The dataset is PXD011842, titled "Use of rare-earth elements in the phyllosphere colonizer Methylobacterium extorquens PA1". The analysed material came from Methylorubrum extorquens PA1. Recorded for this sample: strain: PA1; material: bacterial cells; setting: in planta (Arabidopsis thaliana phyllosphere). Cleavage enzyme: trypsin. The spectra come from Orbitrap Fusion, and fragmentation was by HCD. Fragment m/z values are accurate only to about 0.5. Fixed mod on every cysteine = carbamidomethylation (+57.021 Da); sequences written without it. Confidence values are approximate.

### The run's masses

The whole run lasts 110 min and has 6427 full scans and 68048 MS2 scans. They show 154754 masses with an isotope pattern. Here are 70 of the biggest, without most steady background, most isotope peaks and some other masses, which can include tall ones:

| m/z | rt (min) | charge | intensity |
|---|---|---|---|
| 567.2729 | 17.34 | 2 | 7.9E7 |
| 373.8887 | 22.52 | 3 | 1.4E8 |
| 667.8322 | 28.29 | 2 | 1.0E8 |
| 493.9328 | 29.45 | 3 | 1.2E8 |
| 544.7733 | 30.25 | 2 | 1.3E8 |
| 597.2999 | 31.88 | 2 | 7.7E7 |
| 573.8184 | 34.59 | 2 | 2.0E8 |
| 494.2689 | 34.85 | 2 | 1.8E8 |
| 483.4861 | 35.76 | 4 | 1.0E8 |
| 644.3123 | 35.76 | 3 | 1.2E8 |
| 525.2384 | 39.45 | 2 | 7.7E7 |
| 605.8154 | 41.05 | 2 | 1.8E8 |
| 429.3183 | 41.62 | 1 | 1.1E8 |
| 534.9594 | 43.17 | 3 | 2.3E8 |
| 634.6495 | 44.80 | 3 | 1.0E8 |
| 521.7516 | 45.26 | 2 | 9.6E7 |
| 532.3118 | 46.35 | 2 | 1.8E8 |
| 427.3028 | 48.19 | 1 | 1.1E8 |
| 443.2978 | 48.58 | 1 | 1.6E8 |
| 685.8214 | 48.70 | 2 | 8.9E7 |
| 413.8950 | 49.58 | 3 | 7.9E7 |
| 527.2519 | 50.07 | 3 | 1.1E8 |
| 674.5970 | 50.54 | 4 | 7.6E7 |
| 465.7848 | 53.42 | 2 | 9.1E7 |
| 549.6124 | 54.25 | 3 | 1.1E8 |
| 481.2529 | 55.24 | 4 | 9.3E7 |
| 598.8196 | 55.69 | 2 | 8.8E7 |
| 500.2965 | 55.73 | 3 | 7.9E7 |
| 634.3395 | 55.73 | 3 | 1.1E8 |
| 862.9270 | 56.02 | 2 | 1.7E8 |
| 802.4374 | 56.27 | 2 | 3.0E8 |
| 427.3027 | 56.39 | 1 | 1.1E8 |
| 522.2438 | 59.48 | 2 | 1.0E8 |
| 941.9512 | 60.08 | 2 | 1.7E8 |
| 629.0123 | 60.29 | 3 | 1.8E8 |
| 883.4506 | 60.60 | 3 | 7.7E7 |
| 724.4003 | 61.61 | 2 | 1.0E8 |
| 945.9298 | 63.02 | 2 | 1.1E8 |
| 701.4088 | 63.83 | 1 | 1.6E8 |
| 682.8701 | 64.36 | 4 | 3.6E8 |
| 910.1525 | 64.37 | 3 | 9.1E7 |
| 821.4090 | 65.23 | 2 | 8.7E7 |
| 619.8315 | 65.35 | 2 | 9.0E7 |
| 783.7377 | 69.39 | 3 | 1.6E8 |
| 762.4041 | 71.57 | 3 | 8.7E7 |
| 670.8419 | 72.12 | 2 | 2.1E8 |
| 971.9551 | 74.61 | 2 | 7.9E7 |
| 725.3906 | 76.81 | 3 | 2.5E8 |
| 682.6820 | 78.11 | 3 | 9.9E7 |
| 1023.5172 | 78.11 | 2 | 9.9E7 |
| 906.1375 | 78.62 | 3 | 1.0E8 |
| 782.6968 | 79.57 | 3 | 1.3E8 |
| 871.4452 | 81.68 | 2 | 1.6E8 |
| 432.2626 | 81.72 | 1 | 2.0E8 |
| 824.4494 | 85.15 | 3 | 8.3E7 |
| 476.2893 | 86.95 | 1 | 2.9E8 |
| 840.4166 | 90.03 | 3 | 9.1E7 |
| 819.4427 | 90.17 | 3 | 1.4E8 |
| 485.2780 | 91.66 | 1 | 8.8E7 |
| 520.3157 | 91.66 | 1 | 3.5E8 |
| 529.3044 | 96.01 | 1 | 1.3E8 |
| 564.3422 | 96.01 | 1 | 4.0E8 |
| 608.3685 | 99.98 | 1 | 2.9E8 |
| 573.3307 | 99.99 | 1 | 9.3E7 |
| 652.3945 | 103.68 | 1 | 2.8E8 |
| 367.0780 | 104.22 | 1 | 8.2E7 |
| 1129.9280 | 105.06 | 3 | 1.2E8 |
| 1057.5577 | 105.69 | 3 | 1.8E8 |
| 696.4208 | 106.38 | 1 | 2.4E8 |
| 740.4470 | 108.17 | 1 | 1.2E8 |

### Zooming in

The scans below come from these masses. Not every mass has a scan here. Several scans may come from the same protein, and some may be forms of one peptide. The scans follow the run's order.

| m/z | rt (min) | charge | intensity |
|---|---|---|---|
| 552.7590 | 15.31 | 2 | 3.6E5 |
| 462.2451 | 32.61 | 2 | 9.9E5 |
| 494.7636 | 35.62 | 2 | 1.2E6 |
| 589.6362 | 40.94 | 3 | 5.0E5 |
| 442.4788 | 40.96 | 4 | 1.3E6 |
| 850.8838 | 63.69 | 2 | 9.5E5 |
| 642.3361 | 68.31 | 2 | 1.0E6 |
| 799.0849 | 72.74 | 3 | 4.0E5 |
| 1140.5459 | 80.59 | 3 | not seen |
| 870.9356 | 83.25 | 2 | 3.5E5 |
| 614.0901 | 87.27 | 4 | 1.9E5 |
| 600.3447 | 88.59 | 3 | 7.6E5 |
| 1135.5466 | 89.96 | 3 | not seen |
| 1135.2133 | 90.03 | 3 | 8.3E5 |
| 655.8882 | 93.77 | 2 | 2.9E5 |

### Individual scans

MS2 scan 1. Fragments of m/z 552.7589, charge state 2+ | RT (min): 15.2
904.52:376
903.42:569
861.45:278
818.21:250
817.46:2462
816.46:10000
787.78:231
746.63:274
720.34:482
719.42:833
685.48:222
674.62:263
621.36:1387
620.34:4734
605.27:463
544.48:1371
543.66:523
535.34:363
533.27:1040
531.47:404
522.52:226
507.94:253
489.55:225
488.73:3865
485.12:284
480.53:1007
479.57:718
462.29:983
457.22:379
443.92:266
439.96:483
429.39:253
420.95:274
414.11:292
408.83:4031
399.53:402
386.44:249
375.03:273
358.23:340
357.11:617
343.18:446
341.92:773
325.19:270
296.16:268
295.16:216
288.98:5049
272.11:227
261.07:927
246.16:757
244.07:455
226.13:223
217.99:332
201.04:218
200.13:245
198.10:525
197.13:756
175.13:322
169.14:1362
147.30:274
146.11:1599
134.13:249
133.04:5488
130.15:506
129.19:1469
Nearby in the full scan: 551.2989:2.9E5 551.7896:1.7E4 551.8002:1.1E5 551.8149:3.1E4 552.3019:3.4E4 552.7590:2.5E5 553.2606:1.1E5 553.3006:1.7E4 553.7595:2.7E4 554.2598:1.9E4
Ions assigned: 129.19 [b2+]; 175.13 [y1+]; 246.16 [y2+]; 261.07 [a3+]; 288.98 [b3+]; 408.83 [y8++]; 457.22 [a5+]; 462.29 [y4+]; 488.73 [y9++]; 533.27 [y5+]; 620.34 [y6+]; 621.36 [y6+ isotope]; 719.42 [y7+]; 720.34 [y7+ isotope]; 816.46 [y8+]; 817.46 [y8+ isotope]
Ranked matches:
  AGCPVSASEAR (secure)

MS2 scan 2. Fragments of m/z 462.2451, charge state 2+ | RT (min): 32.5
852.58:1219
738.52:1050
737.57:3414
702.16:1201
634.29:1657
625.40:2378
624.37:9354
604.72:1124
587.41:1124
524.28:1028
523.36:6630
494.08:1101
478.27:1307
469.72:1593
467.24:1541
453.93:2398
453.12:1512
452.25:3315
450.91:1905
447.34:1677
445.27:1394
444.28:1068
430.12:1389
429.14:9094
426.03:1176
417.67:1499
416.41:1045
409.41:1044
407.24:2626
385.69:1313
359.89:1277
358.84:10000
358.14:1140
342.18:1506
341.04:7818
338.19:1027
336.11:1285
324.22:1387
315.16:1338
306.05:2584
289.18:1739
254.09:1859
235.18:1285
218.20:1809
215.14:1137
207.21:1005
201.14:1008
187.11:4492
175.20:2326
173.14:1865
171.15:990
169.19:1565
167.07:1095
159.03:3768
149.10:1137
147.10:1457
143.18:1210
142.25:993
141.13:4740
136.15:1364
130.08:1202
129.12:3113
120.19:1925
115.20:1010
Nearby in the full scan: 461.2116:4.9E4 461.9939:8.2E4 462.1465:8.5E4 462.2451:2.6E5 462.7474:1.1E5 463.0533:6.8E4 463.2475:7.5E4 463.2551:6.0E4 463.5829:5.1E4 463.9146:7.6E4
Ions assigned: 129.12 [y1-H2O+]; 136.15 [imm(Y)]; 147.10 [y1+]; 159.03 [a2+]; 169.19 [b2-H2O+]; 187.11 [b2+]; 201.14 [y2-NH3+]; 218.20 [y2+]; 289.18 [y3+]; 452.25 [y4+]; 523.36 [y5+]; 524.28 [y5+ isotope]; 624.37 [y6+]; 625.40 [y6+ isotope]; 737.57 [y7+]; 738.52 [y7+ isotope]; 852.58 [y8+]
Ranked matches:
  ADLTAYAAK (secure)

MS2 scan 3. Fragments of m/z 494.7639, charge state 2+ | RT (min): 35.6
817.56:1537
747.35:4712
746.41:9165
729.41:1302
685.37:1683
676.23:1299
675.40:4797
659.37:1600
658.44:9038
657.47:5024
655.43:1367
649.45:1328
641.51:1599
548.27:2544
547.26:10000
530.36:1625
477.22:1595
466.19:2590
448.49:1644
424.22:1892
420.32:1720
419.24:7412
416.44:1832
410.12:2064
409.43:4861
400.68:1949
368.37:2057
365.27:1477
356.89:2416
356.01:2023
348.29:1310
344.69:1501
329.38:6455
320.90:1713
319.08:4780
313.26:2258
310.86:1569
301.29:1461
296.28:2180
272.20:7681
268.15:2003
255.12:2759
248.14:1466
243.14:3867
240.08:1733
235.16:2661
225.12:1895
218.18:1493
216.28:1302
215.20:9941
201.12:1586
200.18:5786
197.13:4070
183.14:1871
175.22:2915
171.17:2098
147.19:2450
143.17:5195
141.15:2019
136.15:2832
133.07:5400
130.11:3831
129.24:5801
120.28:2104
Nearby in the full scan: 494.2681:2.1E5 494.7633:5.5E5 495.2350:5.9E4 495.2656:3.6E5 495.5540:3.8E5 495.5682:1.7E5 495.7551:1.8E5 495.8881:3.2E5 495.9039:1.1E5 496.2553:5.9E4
Ions assigned: 175.22 [y1+]; 215.20 [a2+]; 225.12 [b2-H2O+]; 243.14 [b2+]; 255.12 [y2-NH3+]; 272.20 [y2+]; 419.24 [y3+]; 420.32 [y3+ isotope]; 424.22 [b4-H2O+]; 547.26 [y4+]; 548.27 [y4+ isotope]; 675.40 [y5+]; 676.23 [y5+ isotope]; 729.41 [y6-NH3+]; 746.41 [y6+]; 747.35 [y6+ isotope]
Ranked matches:
  ELAQQFPR (secure)

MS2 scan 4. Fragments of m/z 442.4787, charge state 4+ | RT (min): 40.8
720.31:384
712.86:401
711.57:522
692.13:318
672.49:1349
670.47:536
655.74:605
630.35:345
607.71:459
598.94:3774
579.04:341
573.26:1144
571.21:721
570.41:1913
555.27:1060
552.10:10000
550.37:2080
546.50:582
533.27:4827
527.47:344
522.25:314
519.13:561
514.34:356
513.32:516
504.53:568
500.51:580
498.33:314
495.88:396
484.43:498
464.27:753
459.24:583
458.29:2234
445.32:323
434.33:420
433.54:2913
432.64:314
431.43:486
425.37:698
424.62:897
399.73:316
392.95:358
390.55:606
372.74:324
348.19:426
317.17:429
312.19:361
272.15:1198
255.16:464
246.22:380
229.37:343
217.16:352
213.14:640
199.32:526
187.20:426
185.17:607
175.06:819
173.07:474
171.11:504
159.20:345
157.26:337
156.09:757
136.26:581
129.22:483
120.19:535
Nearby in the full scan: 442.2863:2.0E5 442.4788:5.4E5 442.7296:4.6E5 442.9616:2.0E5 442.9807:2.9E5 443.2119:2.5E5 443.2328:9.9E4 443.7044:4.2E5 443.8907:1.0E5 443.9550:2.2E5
Ions assigned: 171.11 [b2+]; 175.06 [y1+]; 255.16 [y2-NH3+]; 272.15 [y2+]; 433.54 [b8++]; 458.29 [y3+]; 459.24 [y3+ isotope]; 533.27 [y13+++]; 550.37 [y9++]; 552.10 [y14+++]; 555.27 [y4-H2O+]; 573.26 [y4+]; 598.94 [y10-H2O++]; 630.35 [y5+]; 672.49 [y11++]
Ranked matches:
  LGPREDVVRDGDWPR (secure)

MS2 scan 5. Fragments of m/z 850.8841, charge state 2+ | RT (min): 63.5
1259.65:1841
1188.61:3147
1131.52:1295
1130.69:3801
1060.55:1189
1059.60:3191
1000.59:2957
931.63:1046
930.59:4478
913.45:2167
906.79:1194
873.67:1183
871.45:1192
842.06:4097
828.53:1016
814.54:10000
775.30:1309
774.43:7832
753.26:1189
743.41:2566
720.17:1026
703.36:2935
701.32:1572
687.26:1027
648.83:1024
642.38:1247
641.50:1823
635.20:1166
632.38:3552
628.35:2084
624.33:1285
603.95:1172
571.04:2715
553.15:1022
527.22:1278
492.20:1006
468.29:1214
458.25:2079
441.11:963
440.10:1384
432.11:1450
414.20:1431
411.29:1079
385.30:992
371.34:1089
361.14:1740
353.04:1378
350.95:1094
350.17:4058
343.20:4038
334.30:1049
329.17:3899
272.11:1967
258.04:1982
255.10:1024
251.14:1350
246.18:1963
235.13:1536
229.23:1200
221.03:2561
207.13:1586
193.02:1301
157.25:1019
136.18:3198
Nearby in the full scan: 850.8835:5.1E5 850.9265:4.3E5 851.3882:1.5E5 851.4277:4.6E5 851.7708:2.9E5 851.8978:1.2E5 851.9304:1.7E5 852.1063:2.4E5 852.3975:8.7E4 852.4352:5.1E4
Ions assigned: 207.13 [a2+]; 235.13 [b2+]; 272.11 [y2+]; 343.20 [y3+]; 350.17 [b3+]; 458.25 [y4+]; 628.35 [y6+]; 701.32 [b6+]; 743.41 [y7+]; 814.54 [y8+]; 842.06 [precursor-H2O++]; 913.45 [y9+]; 1000.59 [y10+]; 1131.52 [y11+]; 1188.61 [y12+]
Ranked matches:
  YADYGMSVADAVDAPR (secure)

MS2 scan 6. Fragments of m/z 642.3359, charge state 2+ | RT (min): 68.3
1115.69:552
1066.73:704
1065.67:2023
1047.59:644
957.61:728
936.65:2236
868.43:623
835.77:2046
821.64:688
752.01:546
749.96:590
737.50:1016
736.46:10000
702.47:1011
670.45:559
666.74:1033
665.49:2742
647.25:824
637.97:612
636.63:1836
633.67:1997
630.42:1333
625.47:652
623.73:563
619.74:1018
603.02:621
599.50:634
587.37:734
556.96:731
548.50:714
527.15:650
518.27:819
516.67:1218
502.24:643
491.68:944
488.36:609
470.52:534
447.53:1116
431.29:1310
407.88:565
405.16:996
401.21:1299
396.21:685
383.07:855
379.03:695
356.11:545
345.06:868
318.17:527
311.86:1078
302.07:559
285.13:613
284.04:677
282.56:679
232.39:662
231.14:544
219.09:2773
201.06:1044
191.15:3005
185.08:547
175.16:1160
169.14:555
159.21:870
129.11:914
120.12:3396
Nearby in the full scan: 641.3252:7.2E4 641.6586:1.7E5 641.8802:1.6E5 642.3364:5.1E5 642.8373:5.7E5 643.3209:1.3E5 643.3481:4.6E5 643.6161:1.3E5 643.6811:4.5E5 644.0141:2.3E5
Ions assigned: 175.16 [y1+]; 191.15 [a2+]; 201.06 [b2-H2O+]; 219.09 [b2+]; 405.16 [y3+]; 431.29 [b4-H2O+]; 518.27 [y4+]; 548.50 [b5+]; 633.67 [precursor-H2O++]; 665.49 [y5+]; 736.46 [y6+]; 737.50 [y6+ isotope]; 835.77 [y7+]; 936.65 [y8+]; 1047.59 [y9-H2O+]; 1065.67 [y9+]; 1066.73 [y9+ isotope]
Ranked matches:
  FAETVAFLTER (secure)

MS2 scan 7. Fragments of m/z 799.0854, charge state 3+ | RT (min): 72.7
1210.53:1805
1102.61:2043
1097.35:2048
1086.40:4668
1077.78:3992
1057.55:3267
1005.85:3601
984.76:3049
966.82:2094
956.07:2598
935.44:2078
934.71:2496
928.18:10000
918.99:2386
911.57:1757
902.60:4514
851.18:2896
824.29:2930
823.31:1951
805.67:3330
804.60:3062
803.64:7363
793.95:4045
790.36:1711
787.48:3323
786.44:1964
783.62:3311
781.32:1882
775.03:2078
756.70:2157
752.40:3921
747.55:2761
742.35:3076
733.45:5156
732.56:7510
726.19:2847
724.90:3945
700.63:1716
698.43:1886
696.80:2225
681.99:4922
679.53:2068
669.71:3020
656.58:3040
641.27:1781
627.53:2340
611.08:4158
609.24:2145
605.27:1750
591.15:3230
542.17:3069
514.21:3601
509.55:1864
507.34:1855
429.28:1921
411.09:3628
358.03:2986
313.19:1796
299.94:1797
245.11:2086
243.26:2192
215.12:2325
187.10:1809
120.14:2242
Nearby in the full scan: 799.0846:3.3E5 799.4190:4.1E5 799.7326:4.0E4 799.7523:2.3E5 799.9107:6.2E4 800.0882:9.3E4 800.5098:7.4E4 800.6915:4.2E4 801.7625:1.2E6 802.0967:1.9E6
Ions assigned: 215.12 [a2+ or b4++]; 243.26 [b2+]; 429.28 [b4+]; 656.58 [y20+++]; 696.80 [b14++]; 698.43 [a7+]; 732.56 [y7+]; 747.55 [b15++]; 786.44 [y8-NH3+]; 803.64 [y8+]; 804.60 [y8+ isotope]; 902.60 [y9+]; 911.57 [b19++ or a9+]; 1102.61 [y11+]
Ranked matches:
  ELDAIPSRGPDAAVTVAGTVGGWR (probable)

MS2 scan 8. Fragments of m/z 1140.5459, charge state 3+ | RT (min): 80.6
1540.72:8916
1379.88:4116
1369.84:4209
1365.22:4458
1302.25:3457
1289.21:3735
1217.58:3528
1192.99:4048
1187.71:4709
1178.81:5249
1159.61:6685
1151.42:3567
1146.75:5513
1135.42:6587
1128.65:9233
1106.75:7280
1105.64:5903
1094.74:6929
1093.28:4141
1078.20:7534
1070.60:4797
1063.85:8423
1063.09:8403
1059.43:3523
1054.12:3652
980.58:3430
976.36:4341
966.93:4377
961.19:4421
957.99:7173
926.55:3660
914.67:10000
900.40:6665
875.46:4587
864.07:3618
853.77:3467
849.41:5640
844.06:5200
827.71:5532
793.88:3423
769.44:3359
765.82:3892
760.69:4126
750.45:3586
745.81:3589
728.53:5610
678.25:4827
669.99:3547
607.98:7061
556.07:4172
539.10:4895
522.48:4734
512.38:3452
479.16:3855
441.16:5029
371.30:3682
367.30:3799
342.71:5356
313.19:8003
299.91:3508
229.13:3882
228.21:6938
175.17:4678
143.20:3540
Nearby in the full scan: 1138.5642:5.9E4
Ions assigned: 143.20 [a2+]; 175.17 [y1+]; 228.21 [b3+]; 539.10 [y4+]; 957.99 [y18++]; 961.19 [b18++]; 1063.09 [y20++]
Ranked matches:
  AVGLTNDTSCEFPITQADLGDAM(ox)GLSTVHINR (probable)

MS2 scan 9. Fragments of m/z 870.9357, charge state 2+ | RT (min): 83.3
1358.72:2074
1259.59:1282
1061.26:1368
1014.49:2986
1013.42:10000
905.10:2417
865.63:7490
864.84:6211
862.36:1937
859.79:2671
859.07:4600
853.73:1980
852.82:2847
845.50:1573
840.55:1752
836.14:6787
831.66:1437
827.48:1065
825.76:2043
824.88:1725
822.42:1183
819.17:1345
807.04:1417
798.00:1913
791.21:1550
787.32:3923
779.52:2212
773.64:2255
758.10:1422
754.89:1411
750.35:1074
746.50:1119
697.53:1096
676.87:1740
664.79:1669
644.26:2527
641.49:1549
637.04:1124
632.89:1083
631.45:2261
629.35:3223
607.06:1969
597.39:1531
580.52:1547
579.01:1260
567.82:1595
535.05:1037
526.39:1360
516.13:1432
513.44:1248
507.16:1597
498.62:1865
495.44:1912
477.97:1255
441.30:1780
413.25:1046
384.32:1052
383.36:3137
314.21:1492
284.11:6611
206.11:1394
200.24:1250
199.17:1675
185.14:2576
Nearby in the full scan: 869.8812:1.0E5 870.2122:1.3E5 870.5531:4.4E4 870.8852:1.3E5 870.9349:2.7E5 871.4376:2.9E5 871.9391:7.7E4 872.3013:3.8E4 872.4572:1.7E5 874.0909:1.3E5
Ions assigned: 185.14 [b2+]; 284.11 [b3+]; 383.36 [b4+]; 384.32 [b4+ isotope]; 597.39 [b6+]; 1013.42 [y9+]; 1014.49 [y9+ isotope]; 1259.59 [y11+]; 1358.72 [y12+]
Ranked matches:
  ALVVVDMPFGSYEASR (probable)

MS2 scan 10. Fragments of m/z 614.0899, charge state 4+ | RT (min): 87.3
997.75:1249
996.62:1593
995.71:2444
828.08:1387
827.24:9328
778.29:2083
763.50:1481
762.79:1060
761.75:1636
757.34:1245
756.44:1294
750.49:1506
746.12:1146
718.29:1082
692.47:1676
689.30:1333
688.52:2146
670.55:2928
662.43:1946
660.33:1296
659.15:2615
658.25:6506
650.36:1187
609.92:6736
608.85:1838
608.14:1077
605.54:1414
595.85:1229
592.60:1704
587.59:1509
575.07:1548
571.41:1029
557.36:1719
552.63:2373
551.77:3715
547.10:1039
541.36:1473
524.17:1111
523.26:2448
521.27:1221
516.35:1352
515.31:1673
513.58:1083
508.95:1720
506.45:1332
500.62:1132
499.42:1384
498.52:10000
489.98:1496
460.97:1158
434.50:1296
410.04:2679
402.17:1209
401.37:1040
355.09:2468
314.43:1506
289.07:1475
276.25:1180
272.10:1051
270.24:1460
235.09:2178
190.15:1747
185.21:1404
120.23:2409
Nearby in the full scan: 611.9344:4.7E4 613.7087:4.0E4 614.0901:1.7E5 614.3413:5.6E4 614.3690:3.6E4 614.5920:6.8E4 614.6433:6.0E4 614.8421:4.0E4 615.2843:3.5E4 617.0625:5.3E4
Ions assigned: 120.23 [imm(F)]; 498.52 [y8++]; 515.31 [y4+]; 541.36 [b5+]; 551.77 [y14+++]; 592.60 [b11++]; 609.92 [precursor-H2O++++]; 662.43 [y5+]; 688.52 [b6+]; 692.47 [y11++]; 761.75 [y6+]; 827.24 [y14++]; 995.71 [y8+]; 996.62 [y8+ isotope]
Ranked matches:
  QVISIFLPGDLCDPHVFVLRK (secure)

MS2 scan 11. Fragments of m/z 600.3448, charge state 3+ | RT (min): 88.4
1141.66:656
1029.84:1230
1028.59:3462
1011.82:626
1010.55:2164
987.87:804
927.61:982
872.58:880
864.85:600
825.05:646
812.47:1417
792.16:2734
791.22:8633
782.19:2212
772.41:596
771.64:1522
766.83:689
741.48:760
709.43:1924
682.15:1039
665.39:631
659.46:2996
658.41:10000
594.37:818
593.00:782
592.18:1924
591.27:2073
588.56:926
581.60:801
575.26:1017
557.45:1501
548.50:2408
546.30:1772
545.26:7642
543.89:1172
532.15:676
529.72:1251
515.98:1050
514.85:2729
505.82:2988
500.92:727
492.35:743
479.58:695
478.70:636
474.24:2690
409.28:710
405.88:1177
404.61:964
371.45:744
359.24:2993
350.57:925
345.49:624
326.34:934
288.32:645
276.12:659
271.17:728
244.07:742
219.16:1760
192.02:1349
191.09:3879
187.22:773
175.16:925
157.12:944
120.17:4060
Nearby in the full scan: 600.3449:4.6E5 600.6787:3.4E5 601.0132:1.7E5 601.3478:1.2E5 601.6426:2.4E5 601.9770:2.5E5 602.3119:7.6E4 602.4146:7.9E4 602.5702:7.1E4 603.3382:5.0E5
Ions assigned: 120.17 [imm(F)]; 157.12 [y1-H2O+]; 175.16 [y1+]; 191.09 [a2+]; 219.16 [b2+]; 271.17 [y2-NH3+]; 276.12 [b3+]; 288.32 [y2+]; 359.24 [y3+]; 474.24 [y4+]; 505.82 [b10-H2O++]; 514.85 [b10++]; 545.26 [y5+]; 546.30 [y5+ isotope]; 594.37 [precursor-H2O+++]; 658.41 [y6+]; 659.46 [y6+ isotope]; 782.19 [y15-H2O++]; 791.22 [y15++]; 812.47 [b8+]; 872.58 [y8+]; 927.61 [b9+]; 1010.55 [b10-H2O+]; 1028.59 [b10+]; 1141.66 [b11+]
Ranked matches:
  AFGGRLPLDTILADAIR (secure)

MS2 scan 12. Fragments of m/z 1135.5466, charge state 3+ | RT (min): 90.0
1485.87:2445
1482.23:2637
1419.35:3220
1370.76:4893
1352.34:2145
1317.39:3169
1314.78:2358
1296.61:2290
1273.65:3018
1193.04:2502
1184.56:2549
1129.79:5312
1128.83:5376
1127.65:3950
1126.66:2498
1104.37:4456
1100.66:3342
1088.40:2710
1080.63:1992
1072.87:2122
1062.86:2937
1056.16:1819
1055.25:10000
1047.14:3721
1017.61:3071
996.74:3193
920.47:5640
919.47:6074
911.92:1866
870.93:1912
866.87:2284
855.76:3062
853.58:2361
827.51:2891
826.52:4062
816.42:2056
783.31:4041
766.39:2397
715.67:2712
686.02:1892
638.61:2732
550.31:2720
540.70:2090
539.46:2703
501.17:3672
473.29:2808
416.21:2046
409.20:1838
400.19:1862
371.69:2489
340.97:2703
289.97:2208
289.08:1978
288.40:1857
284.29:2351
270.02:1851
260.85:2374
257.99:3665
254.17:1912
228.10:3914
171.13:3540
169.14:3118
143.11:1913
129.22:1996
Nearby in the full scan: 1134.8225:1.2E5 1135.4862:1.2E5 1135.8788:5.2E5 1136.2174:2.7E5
Ions assigned: 143.11 [a2+]; 171.13 [b2+]; 228.10 [b3+]; 289.08 [y2+]; 539.46 [y4+]; 686.02 [y13++]; 826.52 [y7+]; 911.92 [y25+++]; 996.74 [y9+]; 1017.61 [b19++]; 1055.25 [y20++]; 1127.65 [y10+]; 1128.83 [y21++]; 1193.04 [y22++]; 1296.61 [y12-NH3+]; 1370.76 [y13+]
Ranked matches:
  AVGLTNDTSCEFPITQADLGDAMGLSTVHINR with an M+1 precursor (uncertain)
  AVGLTN(deam)DTSCEFPITQADLGDAMGLSTVHINR (outside chance)
  AVGLTNDTSCEFPITQ(deam)ADLGDAMGLSTVHINR (outside chance)

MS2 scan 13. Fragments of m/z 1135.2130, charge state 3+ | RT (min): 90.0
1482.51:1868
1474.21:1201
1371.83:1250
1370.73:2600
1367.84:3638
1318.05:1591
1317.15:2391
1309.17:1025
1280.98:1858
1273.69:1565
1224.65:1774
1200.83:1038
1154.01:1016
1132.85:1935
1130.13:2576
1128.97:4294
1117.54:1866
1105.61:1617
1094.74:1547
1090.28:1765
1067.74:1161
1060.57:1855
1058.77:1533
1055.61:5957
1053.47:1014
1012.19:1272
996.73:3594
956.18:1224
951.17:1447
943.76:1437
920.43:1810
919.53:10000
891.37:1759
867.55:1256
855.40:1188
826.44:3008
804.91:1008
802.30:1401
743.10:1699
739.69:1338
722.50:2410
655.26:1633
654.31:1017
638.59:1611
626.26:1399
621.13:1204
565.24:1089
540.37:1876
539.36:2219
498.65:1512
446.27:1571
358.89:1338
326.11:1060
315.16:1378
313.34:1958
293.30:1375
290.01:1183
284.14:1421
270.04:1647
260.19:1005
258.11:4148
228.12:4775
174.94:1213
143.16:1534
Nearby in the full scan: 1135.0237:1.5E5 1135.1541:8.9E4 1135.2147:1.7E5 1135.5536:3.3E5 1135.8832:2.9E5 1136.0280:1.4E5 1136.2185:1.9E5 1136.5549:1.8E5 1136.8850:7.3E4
Ions assigned: 143.16 [a2+]; 228.12 [b3+]; 539.36 [y4+]; 654.31 [b7-NH3+]; 826.44 [y7+]; 996.73 [y9+]; 1094.74 [b21-H2O++]; 1128.97 [y21++]; 1370.73 [y13+]; 1371.83 [y13+ isotope]
Ranked matches:
  AVGLTNDTSCEFPITQADLGDAMGLSTVHINR (probable)

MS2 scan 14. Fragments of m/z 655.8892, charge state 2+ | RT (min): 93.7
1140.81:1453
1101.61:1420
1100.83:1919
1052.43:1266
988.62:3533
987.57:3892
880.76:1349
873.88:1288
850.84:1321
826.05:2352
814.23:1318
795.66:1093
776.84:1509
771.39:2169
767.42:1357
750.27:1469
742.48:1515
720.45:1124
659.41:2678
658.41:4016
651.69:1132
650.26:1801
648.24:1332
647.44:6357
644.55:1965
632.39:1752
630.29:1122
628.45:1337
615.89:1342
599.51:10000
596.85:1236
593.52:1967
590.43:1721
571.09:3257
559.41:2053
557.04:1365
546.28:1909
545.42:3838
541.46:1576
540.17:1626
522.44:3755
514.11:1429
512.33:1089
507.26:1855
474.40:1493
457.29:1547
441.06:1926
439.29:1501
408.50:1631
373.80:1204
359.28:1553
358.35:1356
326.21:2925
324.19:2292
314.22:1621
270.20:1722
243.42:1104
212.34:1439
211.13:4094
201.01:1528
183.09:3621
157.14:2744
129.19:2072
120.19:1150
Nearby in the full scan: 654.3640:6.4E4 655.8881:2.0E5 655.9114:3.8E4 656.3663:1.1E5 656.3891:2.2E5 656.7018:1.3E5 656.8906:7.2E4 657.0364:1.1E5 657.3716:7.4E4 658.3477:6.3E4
Relative to scan 11, this peptide measures about 488.25 Da lighter. The peaks in common include that scan's y3+, y4+, y5+ and y6+. Shifted by that mass: scan 11's b8+ to 324.19 (b3+ here), b9+ to 439.29 (b4+ here).
Ions assigned: 157.14 [y1-H2O+]; 183.09 [a2+]; 211.13 [b2+]; 270.20 [y2-H2O+]; 324.19 [b3+]; 359.28 [y3+]; 439.29 [b4+]; 457.29 [y4-NH3+]; 474.40 [y4+]; 512.33 [a5+]; 522.44 [b5-H2O+]; 545.42 [y5+]; 599.51 [y11++]; 658.41 [y6+]; 771.39 [y7+]; 987.57 [y9+]
Ranked matches:
  LPLDTILADAIR (secure)

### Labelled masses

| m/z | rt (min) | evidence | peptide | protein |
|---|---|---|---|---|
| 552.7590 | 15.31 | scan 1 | AGCPVSASEAR | Gamma-glutamyltransferase (B7KPG2) |
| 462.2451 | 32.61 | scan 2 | ADLTAYAAK | Gamma-glutamyltransferase (B7KPG2) |
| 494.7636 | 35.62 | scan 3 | ELAQQFPR | Crp/Fnr family transcriptional regulator (A0A1S1P8P8) |
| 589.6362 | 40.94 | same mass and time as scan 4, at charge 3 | LGPREDVVRDGDWPR | Crp/Fnr family transcriptional regulator (A0A1S1P8P8) |
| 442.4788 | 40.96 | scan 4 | LGPREDVVRDGDWPR | Crp/Fnr family transcriptional regulator (A0A1S1P8P8) |
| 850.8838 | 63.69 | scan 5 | YADYGMSVADAVDAPR | Gamma-glutamyltransferase (B7KPG2) |
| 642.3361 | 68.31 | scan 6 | FAETVAFLTER | panB |
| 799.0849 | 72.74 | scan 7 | ELDAIPSRGPDAAVTVAGTVGGWR | Gamma-glutamyltransferase (B7KPG2) |
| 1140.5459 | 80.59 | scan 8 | AVGLTNDTSCEFPITQADLGDAM(ox)GLSTVHINR | Crp/Fnr family transcriptional regulator (A0A1S1P8P8) |
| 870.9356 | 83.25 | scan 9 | ALVVVDMPFGSYEASR | panB |
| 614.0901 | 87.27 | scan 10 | QVISIFLPGDLCDPHVFVLRK | Crp/Fnr family transcriptional regulator (A0A1S1P8P8) |
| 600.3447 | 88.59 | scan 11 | AFGGRLPLDTILADAIR | Gamma-glutamyltransferase (B7KPG2) |
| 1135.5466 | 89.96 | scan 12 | AVGLTNDTSCEFPITQADLGDAMGLSTVHINR with an M+1 precursor (modification uncertain) | Crp/Fnr family transcriptional regulator (A0A1S1P8P8) |
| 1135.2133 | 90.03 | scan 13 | AVGLTNDTSCEFPITQADLGDAMGLSTVHINR | Crp/Fnr family transcriptional regulator (A0A1S1P8P8) |
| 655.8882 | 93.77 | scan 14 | LPLDTILADAIR | Gamma-glutamyltransferase (B7KPG2) |

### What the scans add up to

- Scans 1, 2, 5, 7, 11 and 14: 6 peptides of Gamma-glutamyltransferase (Mchl_1157, B7KPG2, Methylorubrum extorquens). These scans cover residues 91-114, 122-138, 142-152, 227-235 and 440-455 of its 531 residues.
- Scans 3, 4, 8, 10, 12 and 13: 4 peptides of Crp/Fnr family transcriptional regulator (BK022_05920, A0A1S1P8P8, Methylorubrum extorquens). These scans cover residues 33-47, 69-89, 112-119 and 164-195 of its 244 residues.
- Scans 6 and 9: 2 peptides of 3-methyl-2-oxobutanoate hydroxymethyltransferase (panB, A9W3L5, Methylorubrum extorquens). These scans cover residues 84-99 and 126-136 of its 274 residues.